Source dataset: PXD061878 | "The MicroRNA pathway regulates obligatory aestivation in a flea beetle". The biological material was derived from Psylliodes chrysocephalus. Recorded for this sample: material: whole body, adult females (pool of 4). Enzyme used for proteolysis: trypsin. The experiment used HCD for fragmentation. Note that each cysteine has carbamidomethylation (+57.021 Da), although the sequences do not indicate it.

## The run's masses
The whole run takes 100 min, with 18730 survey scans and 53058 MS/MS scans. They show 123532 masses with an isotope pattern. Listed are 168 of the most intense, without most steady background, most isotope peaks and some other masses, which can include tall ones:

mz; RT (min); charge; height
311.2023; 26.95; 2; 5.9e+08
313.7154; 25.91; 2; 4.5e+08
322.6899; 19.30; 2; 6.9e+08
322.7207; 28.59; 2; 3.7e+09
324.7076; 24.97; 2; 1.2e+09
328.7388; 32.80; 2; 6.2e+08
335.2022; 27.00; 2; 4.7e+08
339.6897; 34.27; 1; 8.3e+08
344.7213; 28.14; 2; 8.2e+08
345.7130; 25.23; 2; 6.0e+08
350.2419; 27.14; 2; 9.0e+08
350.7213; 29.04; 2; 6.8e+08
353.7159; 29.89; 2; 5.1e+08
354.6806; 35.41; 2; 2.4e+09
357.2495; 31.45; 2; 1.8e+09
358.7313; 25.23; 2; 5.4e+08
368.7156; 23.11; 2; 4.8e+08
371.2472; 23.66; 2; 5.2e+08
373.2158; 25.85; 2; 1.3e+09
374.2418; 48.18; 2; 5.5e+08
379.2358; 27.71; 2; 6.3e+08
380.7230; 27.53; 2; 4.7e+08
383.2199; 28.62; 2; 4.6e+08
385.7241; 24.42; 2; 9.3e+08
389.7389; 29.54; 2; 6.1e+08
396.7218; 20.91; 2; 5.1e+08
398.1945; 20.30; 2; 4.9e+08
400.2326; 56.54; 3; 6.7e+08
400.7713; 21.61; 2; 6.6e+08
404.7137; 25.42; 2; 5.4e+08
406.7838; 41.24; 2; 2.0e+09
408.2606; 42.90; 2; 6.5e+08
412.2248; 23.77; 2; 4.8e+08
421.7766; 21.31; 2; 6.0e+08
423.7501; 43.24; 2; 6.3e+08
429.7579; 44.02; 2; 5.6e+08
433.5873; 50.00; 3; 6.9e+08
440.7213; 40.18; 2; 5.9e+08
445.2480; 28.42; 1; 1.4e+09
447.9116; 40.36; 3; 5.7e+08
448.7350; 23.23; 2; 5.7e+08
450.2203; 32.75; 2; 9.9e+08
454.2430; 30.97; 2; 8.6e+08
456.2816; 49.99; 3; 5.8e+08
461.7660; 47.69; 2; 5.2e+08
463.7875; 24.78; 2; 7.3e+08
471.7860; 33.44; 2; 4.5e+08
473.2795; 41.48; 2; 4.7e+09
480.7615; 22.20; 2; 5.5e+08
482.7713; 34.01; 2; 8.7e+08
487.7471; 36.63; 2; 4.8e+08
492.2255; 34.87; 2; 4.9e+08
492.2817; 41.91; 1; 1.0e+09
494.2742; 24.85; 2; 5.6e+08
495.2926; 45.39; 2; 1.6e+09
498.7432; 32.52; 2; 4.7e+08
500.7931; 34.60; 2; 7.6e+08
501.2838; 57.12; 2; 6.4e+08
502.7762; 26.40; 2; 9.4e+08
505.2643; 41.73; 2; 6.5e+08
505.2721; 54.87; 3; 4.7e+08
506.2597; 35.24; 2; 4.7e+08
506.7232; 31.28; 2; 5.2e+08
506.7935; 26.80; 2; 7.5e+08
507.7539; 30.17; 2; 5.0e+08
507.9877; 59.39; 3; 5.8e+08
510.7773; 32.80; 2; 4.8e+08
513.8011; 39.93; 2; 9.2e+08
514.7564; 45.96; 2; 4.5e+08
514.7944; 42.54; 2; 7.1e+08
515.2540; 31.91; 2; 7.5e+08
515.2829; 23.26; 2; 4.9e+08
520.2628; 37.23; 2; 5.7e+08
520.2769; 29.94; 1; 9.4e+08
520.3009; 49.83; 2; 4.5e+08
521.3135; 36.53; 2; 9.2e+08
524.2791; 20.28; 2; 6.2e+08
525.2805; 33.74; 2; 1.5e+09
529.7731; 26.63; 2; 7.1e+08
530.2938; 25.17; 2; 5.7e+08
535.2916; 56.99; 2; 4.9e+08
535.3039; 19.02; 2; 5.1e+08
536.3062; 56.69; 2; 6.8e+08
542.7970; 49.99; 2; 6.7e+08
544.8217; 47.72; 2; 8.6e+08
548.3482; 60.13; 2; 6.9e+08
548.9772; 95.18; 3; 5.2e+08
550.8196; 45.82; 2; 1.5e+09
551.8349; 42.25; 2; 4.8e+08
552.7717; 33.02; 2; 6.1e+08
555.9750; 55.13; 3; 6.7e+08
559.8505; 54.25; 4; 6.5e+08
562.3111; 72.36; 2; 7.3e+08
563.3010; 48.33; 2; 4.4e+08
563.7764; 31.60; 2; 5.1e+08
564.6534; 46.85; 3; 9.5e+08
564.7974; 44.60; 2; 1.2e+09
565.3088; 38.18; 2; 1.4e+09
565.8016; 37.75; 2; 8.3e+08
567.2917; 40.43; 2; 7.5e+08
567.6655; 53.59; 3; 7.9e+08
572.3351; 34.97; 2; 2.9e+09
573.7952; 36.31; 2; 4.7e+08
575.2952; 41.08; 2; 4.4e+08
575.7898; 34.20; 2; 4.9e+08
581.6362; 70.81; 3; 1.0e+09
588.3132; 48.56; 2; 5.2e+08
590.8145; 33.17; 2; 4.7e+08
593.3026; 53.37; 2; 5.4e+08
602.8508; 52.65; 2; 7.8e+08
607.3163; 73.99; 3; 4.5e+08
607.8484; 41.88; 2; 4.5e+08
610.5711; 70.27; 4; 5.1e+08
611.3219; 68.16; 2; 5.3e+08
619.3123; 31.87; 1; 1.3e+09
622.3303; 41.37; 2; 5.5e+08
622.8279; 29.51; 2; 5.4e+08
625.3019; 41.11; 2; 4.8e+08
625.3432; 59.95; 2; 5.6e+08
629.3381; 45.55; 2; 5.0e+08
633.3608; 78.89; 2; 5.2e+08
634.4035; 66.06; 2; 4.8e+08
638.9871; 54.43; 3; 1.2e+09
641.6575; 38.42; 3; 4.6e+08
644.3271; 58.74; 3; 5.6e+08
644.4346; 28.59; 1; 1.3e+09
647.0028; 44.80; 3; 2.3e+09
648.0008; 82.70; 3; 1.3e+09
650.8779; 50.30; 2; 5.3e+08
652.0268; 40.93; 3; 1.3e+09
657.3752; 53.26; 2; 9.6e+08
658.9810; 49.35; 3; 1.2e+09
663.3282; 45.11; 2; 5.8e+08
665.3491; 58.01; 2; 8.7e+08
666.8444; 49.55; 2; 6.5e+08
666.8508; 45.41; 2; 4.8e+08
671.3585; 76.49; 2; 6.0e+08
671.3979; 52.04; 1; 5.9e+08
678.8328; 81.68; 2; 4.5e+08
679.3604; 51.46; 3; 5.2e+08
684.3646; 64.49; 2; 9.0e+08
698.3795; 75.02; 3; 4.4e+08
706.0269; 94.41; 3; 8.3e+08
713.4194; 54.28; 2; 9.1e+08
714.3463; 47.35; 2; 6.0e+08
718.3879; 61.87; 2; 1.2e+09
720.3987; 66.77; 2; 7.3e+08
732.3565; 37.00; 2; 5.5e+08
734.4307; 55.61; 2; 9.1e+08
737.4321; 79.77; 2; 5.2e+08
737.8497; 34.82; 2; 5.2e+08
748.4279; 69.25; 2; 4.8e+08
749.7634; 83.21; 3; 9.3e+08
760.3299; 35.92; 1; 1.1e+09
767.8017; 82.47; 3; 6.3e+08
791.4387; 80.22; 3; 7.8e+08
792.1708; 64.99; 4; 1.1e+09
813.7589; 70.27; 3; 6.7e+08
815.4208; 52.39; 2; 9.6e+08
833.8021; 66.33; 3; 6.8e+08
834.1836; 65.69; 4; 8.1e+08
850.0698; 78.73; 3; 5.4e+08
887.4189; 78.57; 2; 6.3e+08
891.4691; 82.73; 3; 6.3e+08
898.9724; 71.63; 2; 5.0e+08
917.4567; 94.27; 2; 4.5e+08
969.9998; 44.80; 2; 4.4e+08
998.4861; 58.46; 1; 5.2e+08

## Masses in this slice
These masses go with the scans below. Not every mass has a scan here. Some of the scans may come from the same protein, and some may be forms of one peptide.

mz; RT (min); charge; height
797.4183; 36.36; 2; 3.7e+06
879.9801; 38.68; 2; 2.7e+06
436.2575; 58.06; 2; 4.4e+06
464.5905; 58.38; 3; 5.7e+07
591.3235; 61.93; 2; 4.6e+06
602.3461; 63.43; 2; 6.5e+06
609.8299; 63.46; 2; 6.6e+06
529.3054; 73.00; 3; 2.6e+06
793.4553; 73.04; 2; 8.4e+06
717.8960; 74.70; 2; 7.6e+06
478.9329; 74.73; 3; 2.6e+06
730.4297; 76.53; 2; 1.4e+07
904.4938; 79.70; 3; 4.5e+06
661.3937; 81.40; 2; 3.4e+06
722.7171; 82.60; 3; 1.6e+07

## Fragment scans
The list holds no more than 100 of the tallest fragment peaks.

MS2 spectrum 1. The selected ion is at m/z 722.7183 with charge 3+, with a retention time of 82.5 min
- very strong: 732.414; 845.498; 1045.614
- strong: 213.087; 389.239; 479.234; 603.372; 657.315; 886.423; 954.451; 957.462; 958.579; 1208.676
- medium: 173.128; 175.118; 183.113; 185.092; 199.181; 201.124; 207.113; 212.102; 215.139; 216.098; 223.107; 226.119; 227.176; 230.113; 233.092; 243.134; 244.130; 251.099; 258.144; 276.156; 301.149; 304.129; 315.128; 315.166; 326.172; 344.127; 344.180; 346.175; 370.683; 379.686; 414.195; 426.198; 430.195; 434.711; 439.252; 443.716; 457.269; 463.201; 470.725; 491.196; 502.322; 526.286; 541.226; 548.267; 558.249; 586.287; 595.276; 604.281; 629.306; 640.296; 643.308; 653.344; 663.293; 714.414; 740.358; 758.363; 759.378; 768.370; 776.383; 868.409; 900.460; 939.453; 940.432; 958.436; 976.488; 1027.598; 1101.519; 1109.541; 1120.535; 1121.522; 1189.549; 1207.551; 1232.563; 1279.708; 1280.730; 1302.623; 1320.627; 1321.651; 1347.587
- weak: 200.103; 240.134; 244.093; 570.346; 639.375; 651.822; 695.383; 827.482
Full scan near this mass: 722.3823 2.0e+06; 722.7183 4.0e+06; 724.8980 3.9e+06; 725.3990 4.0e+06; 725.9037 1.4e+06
Candidate peptides: not identified

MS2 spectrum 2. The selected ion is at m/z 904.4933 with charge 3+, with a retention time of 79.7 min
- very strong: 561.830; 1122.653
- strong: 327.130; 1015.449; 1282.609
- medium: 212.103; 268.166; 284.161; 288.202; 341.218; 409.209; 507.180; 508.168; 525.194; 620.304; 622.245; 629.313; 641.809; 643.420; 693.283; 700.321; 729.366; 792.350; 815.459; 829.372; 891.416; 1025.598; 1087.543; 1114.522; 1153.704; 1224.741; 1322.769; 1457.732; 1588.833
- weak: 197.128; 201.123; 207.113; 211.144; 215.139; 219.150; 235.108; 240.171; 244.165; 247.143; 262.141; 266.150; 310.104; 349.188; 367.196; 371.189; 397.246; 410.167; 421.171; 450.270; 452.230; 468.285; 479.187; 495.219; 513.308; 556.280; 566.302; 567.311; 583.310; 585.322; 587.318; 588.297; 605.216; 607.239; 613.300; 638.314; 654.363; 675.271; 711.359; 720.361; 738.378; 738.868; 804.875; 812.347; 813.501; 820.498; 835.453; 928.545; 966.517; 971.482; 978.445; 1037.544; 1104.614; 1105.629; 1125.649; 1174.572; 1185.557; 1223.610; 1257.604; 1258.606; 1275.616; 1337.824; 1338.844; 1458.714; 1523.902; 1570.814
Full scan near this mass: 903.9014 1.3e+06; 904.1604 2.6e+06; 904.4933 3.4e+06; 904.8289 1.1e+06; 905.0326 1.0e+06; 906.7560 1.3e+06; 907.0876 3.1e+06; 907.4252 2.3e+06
Candidate peptides: no reliable match

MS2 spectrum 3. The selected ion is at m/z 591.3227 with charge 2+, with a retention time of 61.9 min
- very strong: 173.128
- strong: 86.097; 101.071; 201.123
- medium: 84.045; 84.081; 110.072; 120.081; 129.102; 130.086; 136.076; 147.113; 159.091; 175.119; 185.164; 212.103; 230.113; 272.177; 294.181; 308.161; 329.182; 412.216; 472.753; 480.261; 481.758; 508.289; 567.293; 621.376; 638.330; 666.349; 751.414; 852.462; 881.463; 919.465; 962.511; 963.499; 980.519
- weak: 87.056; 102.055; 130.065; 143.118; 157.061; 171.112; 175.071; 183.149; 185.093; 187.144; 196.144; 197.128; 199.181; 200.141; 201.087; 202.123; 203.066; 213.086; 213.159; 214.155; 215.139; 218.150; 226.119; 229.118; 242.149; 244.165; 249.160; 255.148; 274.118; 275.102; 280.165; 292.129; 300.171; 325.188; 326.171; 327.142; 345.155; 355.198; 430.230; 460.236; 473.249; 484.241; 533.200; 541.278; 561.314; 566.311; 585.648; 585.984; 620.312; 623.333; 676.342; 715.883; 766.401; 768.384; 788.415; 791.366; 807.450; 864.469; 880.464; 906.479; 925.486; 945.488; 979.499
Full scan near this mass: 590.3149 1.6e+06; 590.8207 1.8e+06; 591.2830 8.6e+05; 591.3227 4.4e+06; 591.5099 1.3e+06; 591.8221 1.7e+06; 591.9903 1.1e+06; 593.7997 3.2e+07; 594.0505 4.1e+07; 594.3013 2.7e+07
Candidate peptides: {"SLQTLASWFK selected as M+1": "99%"}
Source protein: Probable Ufm1-specific protease 2 (PSYICH_LOCUS10975, A0A9P0D6F1)
Assigned peaks:
  84.045 Q-NH3 immonium
  84.081 K-NH3 immonium
  86.097 L/I immonium
  101.071 Q immonium
  120.081 F immonium
  129.102 y1-H2O
  130.086 y1-NH3
  147.113 y1
  159.091 W immonium
  173.128 a2
  187.144 int(TL-CO)
  197.128 int(TL-H2O)
  201.123 b2
  212.103 int(QT-H2O)
  214.155 int(LQ-CO)
  215.139 int(TL)
  230.113 int(QT)
  242.149 int(LQ)
  274.118 int(SW)
  294.181 y2
  327.142 int(ASW-H2O)
  329.182 b3
  345.155 int(ASW)
  412.216 b4-H2O
  430.230 b4
  480.261 y3
  481.758 y8-H2O^2
  567.293 y4
  638.330 y5
  751.414 y6
  852.462 y7
  962.511 y8-H2O
  963.499 y8-NH3
  980.519 y8

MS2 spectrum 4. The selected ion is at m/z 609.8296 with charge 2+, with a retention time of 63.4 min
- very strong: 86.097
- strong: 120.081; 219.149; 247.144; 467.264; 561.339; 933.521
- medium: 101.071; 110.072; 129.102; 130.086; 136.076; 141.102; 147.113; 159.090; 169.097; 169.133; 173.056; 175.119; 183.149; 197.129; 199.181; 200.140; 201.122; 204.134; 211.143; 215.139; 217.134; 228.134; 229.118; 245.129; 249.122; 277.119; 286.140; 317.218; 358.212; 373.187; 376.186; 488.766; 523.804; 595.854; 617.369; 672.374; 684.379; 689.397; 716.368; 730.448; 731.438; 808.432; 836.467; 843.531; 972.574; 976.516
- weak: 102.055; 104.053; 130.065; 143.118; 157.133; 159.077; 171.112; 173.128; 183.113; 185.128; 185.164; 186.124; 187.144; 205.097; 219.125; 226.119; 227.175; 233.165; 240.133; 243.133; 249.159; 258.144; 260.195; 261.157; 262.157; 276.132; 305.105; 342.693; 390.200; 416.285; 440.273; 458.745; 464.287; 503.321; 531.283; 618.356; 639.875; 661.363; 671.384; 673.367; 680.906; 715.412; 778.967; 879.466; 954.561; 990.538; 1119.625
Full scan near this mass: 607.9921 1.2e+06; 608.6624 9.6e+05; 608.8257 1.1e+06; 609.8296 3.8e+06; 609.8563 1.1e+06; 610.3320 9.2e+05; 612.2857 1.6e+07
Candidate peptides: {"GDLPFQPFLGK": "99%"}
Source protein: Rieske domain-containing protein (PSYICH_LOCUS3349, A0A9P0CKT7)
Assigned peaks:
  86.097 L/I immonium
  101.071 Q immonium
  120.081 F immonium
  129.102 y1-H2O
  130.086 y1-NH3
  147.113 y1
  173.056 b2
  186.124 y2-H2O
  204.134 y2
  258.144 a3
  286.140 b3
  317.218 y3
  358.212 int(LPF)
  373.187 int(PFQ)
  458.745 y8-NH3^2
  464.287 y4
  467.264 y8^2
  523.804 y9^2
  561.339 y5
  672.374 y6-NH3
  689.397 y6
  836.467 y7
  933.521 y8
Further peaks fit a co-eluting peptide: VFEILNSVGIK/2 at m/z 609.86, with b2 247.144, y2 260.195, b3 376.186, y4 416.285, y5 503.321, y7 730.448, y8 843.531, y9 972.574

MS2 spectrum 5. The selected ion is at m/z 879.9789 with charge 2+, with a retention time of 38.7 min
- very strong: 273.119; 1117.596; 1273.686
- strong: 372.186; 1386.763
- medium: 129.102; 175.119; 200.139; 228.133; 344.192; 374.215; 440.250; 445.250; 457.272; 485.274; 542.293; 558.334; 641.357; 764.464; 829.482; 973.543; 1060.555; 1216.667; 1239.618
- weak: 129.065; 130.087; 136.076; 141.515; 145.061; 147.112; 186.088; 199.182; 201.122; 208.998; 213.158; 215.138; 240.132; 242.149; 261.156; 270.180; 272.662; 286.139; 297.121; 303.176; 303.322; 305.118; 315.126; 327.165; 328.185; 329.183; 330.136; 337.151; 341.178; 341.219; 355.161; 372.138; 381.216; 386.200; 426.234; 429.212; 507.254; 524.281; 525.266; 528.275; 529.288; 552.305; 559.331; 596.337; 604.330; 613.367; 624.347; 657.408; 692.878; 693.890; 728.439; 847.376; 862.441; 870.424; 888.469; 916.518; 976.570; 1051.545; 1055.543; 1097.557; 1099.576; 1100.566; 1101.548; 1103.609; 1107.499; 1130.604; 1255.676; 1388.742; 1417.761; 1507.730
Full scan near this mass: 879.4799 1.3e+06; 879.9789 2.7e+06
Candidate peptides: {"SGQVIGVGSGSTAVLAAQR selected as M+1": "99%"}
Source protein: ribose-5-phosphate isomerase (PSYICH_LOCUS6646, A0A9P0CUW0)
Assigned peaks:
  145.061 b2
  175.119 y1
  186.088 int(GQ)
  200.139 int(QV-CO)
  213.158 int(VI)
  228.133 int(QV)
  270.180 int(VIG)
  273.119 b3
  303.176 y2
  341.219 int(QVI)
  344.192 a4
  355.161 b4-NH3
  372.186 b4
  374.215 y3
  445.250 y4
  485.274 b5
  524.281 b6-H2O
  525.266 b6-NH3
  542.293 b6
  558.334 y5
  613.367 a7
  624.347 b7-NH3
  641.357 b7
  657.408 y6
  693.890 y15^2
  728.439 y7
  829.482 y8
  916.518 y9
  973.543 y10
  1060.555 y11
  1099.576 y12-H2O
  1100.566 y12-NH3
  1101.548 b13
  1117.596 y12
  1216.667 y13
  1255.676 y14-H2O
  1273.686 y14
  1386.763 y15

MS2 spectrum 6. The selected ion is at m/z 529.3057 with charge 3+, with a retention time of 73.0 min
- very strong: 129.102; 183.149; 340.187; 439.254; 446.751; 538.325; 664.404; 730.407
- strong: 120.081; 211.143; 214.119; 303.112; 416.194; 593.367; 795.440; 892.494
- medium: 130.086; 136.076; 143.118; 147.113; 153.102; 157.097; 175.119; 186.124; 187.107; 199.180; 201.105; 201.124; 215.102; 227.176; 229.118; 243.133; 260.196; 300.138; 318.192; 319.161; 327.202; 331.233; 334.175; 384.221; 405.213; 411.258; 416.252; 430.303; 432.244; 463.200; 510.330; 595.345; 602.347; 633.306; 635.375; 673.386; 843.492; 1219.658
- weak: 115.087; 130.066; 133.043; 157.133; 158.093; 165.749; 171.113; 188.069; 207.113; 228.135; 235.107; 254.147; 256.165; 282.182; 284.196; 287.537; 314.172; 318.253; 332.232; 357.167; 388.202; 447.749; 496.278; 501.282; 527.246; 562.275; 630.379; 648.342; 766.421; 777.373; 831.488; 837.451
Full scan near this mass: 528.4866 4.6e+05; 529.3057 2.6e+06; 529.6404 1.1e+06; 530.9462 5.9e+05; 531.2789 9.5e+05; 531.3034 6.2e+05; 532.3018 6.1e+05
Candidate peptides: {"GVPIEVVPMAYVAIK": "99%"}
Source protein: ribose-5-phosphate isomerase (PSYICH_LOCUS6646, A0A9P0CUW0)
Assigned peaks:
  129.102 a2
  130.086 y1-NH3
  136.076 Y immonium
  147.113 y1
  157.097 b2
  254.147 b3
  260.196 y2
  284.196 int(VAI)
  300.138 int(PMA)
  331.233 y3
  334.175 int(AYV)
  340.187 int(PIE)
  405.213 int(AYVA)
  430.303 y4
  439.254 int(VPIE)
  446.751 y8^2
  463.200 int(PMAY)
  496.278 b5
  538.325 int(PIEVV)
  593.367 y5
  595.345 b6
  633.306 int(PMAYVA)
  635.375 int(PIEVVP)
  664.404 y6
  795.440 y7
  892.494 y8
  1219.658 y11

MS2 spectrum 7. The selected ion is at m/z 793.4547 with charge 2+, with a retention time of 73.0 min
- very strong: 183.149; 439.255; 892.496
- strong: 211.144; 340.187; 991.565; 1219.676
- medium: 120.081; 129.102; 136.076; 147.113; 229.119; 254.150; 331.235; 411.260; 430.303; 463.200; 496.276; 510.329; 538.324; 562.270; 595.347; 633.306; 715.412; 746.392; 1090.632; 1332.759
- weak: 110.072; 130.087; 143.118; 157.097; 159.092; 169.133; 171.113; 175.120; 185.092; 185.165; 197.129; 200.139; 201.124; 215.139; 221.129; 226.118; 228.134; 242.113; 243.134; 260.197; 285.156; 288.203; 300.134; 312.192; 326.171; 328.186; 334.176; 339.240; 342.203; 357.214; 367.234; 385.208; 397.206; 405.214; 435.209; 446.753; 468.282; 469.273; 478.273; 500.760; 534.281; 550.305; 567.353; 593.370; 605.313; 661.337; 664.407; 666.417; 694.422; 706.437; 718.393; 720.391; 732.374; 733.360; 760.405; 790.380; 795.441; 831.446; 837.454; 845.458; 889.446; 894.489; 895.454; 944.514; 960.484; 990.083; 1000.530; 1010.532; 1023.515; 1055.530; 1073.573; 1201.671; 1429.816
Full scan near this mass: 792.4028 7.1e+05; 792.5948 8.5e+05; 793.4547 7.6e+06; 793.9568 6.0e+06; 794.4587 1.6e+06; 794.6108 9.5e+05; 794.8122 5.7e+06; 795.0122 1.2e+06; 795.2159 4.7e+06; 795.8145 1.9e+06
The same neutral mass as scan 6, in a different charge state and at about the same time. Shared peaks include scan 6's y3, y4, y5, y6, y7, y8, y8^2 and y11.
Candidate peptides: {"GVPIEVVPMAYVAIK": "99%"}
Source protein: ribose-5-phosphate isomerase (PSYICH_LOCUS6646, A0A9P0CUW0)
Assigned peaks:
  129.102 a2
  130.087 y1-NH3
  136.076 Y immonium
  143.118 int(VA-CO)
  147.113 y1
  157.097 b2
  169.133 int(VP-CO)
  171.113 int(VA)
  183.149 int(PI-CO)
  197.129 int(VP)
  201.124 int(EV-CO)
  211.144 int(PI)
  215.139 int(IE-CO)
  229.119 int(EV)
  243.134 int(IE)
  254.150 b3
  260.197 y2
  328.186 int(EVV)
  331.235 y3
  334.176 int(AYV)
  339.240 a4
  340.187 int(PIE)
  342.203 int(IEV)
  367.234 b4
  405.214 int(AYVA)
  430.303 y4
  439.255 int(VPIE)
  446.753 y8^2
  463.200 int(PMAY)
  468.282 a5
  496.276 b5
  538.324 int(PIEVV)
  562.270 int(PMAYV)
  567.353 a6
  593.370 y5
  595.347 b6
  633.306 int(PMAYVA)
  664.407 y6
  666.417 a7
  694.422 b7
  715.412 y13^2
  795.441 y7
  892.496 y8
  991.565 y9
  1090.632 y10
  1201.671 y11-H2O
  1219.676 y11
  1332.759 y12
  1429.816 y13

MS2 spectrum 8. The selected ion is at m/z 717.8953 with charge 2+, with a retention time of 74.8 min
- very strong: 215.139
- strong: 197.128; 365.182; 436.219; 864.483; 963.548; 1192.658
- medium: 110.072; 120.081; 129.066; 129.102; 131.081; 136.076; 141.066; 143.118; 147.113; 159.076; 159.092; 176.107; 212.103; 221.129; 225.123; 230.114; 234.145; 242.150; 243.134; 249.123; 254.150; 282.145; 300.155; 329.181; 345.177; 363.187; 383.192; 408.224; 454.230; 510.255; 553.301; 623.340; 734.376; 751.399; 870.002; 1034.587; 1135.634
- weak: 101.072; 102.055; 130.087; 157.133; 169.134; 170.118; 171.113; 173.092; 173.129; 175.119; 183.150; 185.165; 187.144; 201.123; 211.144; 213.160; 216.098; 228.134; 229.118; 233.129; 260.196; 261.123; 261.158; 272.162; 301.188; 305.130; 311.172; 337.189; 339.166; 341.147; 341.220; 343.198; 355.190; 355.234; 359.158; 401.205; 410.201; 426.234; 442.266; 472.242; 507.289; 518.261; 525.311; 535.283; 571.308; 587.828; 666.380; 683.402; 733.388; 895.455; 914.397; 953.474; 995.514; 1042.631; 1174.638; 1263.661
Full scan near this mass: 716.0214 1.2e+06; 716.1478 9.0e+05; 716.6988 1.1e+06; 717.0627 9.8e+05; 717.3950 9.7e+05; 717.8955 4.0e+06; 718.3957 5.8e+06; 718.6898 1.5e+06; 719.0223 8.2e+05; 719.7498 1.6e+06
Candidate peptides: {"EIGTAVLQLFESK": "99%"}
Source protein: Rieske domain-containing protein (PSYICH_LOCUS3349, A0A9P0CKT7)
Assigned peaks:
  101.072 Q immonium
  102.055 a1
  120.081 F immonium
  129.102 y1-H2O
  130.087 y1-NH3
  131.081 int(GT-CO)
  141.066 int(GT-H2O)
  143.118 int(IG-CO)
  147.113 y1
  159.076 int(GT)
  171.113 int(IG)
  173.092 int(TA)
  185.165 int(VL-CO)
  212.103 int(GTA-H2O)
  213.160 int(VL)
  215.139 a2
  225.123 b2-H2O
  230.114 int(GTA)
  234.145 y2
  242.150 int(LQ)
  243.134 b2
  261.158 int(LF)
  272.162 a3
  282.145 b3-H2O
  300.155 b3
  329.181 int(GTAV)
  341.220 int(VLQ)
  343.198 int(IGTA)
  345.177 y3-H2O
  355.234 int(LQL)
  363.187 y3
  383.192 b4-H2O
  401.205 b4
  454.230 b5-H2O
  472.242 b5
  510.255 y4
  518.261 int(QLFE)
  553.301 b6-H2O
  571.308 b6
  587.828 y11-H2O^2
  623.340 y5
  666.380 b7-H2O
  733.388 y6-H2O
  734.376 y6-NH3
  751.399 y6
  864.483 y7
  963.548 y8
  1034.587 y9
  1135.634 y10
  1174.638 y11-H2O
  1192.658 y11

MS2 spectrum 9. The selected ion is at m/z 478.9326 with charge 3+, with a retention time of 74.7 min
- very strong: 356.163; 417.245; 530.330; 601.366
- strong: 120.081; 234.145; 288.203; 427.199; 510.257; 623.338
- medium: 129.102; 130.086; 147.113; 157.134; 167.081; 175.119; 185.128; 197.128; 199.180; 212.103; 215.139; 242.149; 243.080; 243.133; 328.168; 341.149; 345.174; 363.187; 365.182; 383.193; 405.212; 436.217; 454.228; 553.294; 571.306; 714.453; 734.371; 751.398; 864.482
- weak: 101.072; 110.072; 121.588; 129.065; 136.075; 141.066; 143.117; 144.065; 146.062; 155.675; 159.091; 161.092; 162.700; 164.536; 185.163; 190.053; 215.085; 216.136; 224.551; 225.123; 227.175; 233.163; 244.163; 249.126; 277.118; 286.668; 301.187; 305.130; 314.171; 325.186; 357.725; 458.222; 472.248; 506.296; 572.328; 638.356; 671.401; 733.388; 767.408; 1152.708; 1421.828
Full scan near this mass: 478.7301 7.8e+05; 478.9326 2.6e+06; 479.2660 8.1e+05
The same neutral mass as scan 8, at another charge and at about the same time. The peaks in common include that scan's b6, y1, y2, y3, y4, y5, y6 and y7.
Candidate peptides: {"EIGTAVLQLFESK": "99%"}
Source protein: Rieske domain-containing protein (PSYICH_LOCUS3349, A0A9P0CKT7)
Assigned peaks:
  101.072 Q immonium
  120.081 F immonium
  129.102 y1-H2O
  130.086 y1-NH3
  147.113 y1
  215.139 a2
  216.136 y2-H2O
  225.123 b2-H2O
  234.145 y2
  243.133 b2
  345.174 y3-H2O
  363.187 y3
  383.193 b4-H2O
  454.228 b5-H2O
  510.257 y4
  553.294 b6-H2O
  571.306 b6
  623.338 y5
  733.388 y6-H2O
  734.371 y6-NH3
  751.398 y6
  864.482 y7

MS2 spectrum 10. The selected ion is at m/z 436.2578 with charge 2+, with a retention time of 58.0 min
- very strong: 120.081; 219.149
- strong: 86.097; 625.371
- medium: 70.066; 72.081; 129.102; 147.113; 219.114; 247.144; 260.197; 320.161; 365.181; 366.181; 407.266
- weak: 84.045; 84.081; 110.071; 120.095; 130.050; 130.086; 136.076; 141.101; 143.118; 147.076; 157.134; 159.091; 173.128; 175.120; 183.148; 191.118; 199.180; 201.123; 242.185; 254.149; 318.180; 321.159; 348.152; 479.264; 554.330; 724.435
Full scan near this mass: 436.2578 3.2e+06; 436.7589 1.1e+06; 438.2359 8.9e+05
Candidate peptides: {"FVAFFLK": "99%"}
Source protein: Rieske domain-containing protein (PSYICH_LOCUS3349, A0A9P0CKT7)
Assigned peaks:
  72.081 V immonium
  84.081 K-NH3 immonium
  86.097 L/I immonium
  120.081 F immonium
  129.102 y1-H2O
  130.086 y1-NH3
  147.113 y1
  191.118 int(AF-CO)
  219.114 int(AF)
  219.149 a2
  242.185 y2-H2O
  247.144 b2
  260.197 y2
  318.180 b3
  366.181 int(AFF)
  407.266 y3
  479.264 int(AFFL)
  554.330 y4
  625.371 y5
  724.435 y6

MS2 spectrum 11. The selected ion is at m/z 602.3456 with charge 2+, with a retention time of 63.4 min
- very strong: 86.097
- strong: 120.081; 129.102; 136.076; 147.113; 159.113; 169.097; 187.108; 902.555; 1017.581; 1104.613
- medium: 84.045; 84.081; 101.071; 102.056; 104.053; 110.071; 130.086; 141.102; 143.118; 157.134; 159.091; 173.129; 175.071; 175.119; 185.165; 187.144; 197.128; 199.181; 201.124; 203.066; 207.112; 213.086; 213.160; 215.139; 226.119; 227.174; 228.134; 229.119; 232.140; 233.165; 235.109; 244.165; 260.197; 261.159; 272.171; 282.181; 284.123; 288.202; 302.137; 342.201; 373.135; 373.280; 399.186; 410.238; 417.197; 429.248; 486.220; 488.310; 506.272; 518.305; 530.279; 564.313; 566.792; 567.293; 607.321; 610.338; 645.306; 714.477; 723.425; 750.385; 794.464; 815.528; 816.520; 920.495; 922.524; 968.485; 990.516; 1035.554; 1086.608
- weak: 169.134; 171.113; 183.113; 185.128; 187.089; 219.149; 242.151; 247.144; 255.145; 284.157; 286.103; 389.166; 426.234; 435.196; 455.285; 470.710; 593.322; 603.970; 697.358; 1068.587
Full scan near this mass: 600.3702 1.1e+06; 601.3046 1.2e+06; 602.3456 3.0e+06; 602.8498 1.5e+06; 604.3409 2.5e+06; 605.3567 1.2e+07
Candidate peptides: {"VSDSTIIDLLK": "99%"}
Source protein: Adenylate kinase (PSYICH_LOCUS9111, A0A9P0CV21)
Assigned peaks:
  84.081 K-NH3 immonium
  86.097 L/I immonium
  129.102 y1-H2O
  130.086 y1-NH3
  147.113 y1
  159.113 a2
  169.097 b2-H2O
  175.071 int(SD-CO)
  187.108 b2
  187.144 int(TI-CO)
  197.128 int(TI-H2O)
  199.181 int(II-CO)
  201.124 int(ID-CO)
  203.066 int(SD)
  215.139 int(TI)
  227.174 int(II)
  229.119 int(ID)
  260.197 y2
  284.123 b3-H2O
  302.137 b3
  342.201 int(IID)
  373.280 y3
  389.166 b4
  417.197 int(DSTI)
  455.285 int(IIDL)
  488.310 y4
  714.477 y6
  815.528 y7
  902.555 y8
  1017.581 y9
  1086.608 y10-H2O
  1104.613 y10

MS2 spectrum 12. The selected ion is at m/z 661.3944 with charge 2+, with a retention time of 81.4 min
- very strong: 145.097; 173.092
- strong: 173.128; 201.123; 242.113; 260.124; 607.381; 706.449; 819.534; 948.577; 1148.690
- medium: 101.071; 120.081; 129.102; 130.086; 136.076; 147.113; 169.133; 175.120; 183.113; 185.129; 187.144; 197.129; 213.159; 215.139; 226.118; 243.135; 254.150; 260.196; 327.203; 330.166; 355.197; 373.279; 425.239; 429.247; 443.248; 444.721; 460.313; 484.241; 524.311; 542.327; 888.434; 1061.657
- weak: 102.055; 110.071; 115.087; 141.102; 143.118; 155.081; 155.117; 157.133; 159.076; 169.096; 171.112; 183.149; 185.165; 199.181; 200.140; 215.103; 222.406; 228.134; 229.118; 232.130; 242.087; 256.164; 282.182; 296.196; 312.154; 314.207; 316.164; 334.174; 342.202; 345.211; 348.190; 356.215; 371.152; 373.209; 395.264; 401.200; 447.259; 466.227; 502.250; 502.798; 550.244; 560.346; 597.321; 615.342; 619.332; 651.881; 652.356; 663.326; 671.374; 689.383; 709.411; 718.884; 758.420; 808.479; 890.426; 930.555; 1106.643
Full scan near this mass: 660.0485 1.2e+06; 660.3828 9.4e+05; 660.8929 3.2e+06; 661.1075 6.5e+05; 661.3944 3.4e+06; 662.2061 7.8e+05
Candidate peptides: {"TASLELVFSLLK selected as M+1": "99%"}
Source protein: Probable Ufm1-specific protease 2 (PSYICH_LOCUS10975, A0A9P0D6F1)
Assigned peaks:
  102.055 E immonium
  120.081 F immonium
  129.102 y1-H2O
  130.086 y1-NH3
  145.097 a2
  147.113 y1
  155.081 b2-H2O
  159.076 int(AS)
  173.092 b2
  173.128 int(SL-CO)
  183.113 int(SL-H2O)
  185.165 int(LV-CO)
  201.123 int(SL)
  213.159 int(LV)
  215.139 int(LE-CO)
  232.130 a3
  242.113 b3-H2O
  243.135 int(LE)
  260.124 b3
  260.196 y2
  296.196 int(SLL-H2O)
  312.154 int(SLE-H2O)
  314.207 int(SLL)
  316.164 int(VFS-H2O)
  330.166 int(SLE)
  334.174 int(VFS)
  342.202 int(ELV)
  345.211 a4
  348.190 int(FSL)
  355.197 b4-H2O
  373.209 b4
  373.279 y3
  401.200 int(ASLE)
  443.248 int(SLEL)
  447.259 int(LVFS)
  460.313 y4
  484.241 b5-H2O
  502.250 b5
  597.321 b6-H2O
  607.381 y5
  651.881 precursor-H2O^2
  706.449 y6
  819.534 y7
  948.577 y8
  1061.657 y9
  1148.690 y10

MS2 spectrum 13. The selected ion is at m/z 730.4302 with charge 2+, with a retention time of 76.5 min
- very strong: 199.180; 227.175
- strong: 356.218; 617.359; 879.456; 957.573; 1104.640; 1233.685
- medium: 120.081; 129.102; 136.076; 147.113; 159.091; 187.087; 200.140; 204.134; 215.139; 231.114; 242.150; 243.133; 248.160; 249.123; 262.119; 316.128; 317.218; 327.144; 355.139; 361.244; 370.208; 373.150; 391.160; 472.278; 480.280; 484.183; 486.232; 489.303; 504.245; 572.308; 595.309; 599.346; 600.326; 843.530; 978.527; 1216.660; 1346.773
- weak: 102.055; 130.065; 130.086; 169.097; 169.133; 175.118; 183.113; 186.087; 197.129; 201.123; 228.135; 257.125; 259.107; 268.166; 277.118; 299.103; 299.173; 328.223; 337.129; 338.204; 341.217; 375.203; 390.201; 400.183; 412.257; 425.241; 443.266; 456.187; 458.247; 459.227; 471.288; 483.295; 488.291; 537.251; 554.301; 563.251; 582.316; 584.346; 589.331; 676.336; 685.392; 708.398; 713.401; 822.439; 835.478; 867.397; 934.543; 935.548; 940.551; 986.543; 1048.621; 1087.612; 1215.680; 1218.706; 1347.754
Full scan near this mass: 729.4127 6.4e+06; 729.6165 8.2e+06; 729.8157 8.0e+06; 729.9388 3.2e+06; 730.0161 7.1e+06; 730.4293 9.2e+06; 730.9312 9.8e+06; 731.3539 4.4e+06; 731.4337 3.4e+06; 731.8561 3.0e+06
Candidate peptides: {"ILEFNLLQQLTK": "99%"}
Source protein: Probable Ufm1-specific protease 2 (PSYICH_LOCUS10975, A0A9P0D6F1)
Assigned peaks:
  102.055 E immonium
  120.081 F immonium
  129.102 y1-H2O
  130.086 y1-NH3
  147.113 y1
  197.129 int(LT-H2O)
  199.180 a2
  200.140 int(NL-CO)
  215.139 int(LT)
  227.175 b2
  228.135 int(NL)
  242.150 int(LQ)
  243.133 int(LE)
  248.160 y2
  249.123 int(EF-CO)
  257.125 int(QQ)
  259.107 int(EF-H2O)
  262.119 int(FN)
  277.118 int(EF)
  328.223 a3
  338.204 b3-H2O
  341.217 int(NLL)
  356.218 b3
  361.244 y3
  370.208 int(LQQ)
  373.150 int(EFN-H2O)
  375.203 int(FNL)
  390.201 int(LEF)
  391.160 int(EFN)
  471.288 y4-H2O
  472.278 y4-NH3
  483.295 int(LLQQ)
  489.303 y4
  504.245 int(LEFN)
  599.346 y5-H2O
  617.359 y5
  843.530 y7
  940.551 y8-NH3
  957.573 y8
  1087.612 y9-NH3
  1104.640 y9
  1215.680 y10-H2O
  1216.660 y10-NH3
  1233.685 y10
  1346.773 y11

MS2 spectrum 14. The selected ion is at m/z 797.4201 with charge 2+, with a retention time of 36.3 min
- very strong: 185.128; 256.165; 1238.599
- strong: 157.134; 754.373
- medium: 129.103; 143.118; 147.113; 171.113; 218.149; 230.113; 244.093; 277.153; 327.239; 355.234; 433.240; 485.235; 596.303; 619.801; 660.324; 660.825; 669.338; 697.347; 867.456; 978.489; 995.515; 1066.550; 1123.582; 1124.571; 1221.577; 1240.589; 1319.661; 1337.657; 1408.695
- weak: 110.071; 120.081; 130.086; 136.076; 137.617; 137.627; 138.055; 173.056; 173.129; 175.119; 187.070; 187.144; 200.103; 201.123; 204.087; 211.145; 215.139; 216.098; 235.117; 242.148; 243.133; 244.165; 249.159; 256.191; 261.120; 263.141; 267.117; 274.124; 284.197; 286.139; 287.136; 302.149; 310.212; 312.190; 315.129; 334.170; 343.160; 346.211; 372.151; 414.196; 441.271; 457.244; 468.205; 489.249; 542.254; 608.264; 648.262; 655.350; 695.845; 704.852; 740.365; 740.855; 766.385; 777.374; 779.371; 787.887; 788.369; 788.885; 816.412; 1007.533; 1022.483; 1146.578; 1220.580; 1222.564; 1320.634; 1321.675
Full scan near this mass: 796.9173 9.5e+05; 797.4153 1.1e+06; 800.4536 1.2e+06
Candidate peptides: none found

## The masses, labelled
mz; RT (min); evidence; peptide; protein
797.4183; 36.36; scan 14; not assigned; -
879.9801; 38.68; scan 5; SGQVIGVGSGSTAVLAAQR selected as M+1; ribose-5-phosphate isomerase (A0A9P0CUW0)
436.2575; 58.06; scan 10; FVAFFLK; Rieske domain-containing protein (A0A9P0CKT7)
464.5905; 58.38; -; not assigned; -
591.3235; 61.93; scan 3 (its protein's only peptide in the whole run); SLQTLASWFK selected as M+1; Probable Ufm1-specific protease 2 (A0A9P0D6F1) (rests on one peptide)
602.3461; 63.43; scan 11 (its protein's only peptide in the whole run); VSDSTIIDLLK; Adenylate kinase (A0A9P0CV21) (rests on one peptide)
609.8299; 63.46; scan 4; GDLPFQPFLGK; Rieske domain-containing protein (A0A9P0CKT7)
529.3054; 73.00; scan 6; GVPIEVVPMAYVAIK; ribose-5-phosphate isomerase (A0A9P0CUW0)
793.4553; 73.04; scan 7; GVPIEVVPMAYVAIK; ribose-5-phosphate isomerase (A0A9P0CUW0)
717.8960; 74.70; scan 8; EIGTAVLQLFESK; Rieske domain-containing protein (A0A9P0CKT7)
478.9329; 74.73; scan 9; EIGTAVLQLFESK; Rieske domain-containing protein (A0A9P0CKT7)
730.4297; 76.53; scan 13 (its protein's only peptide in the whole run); ILEFNLLQQLTK; Probable Ufm1-specific protease 2 (A0A9P0D6F1) (rests on one peptide)
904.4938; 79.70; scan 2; not assigned; -
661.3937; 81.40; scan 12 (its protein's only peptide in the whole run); TASLELVFSLLK selected as M+1; Probable Ufm1-specific protease 2 (A0A9P0D6F1) (rests on one peptide)
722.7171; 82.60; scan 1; not assigned; -

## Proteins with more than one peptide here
- Scans 3, 12 and 13: 3 peptides of Probable Ufm1-specific protease 2 (PSYICH_LOCUS10975, A0A9P0D6F1). These scans cover residues 147-158, 204-215 and 401-410 of its 564 residues.
- Scans 4, 8, 9 and 10: 3 peptides of Rieske domain-containing protein (PSYICH_LOCUS3349, A0A9P0CKT7). These scans cover residues 325-348 and 506-512 of its 560 residues.
- Scans 5, 6 and 7: 2 peptides of ribose-5-phosphate isomerase (PSYICH_LOCUS6646, A0A9P0CUW0). These scans cover residues 41-59 and 157-171 of its 266 residues.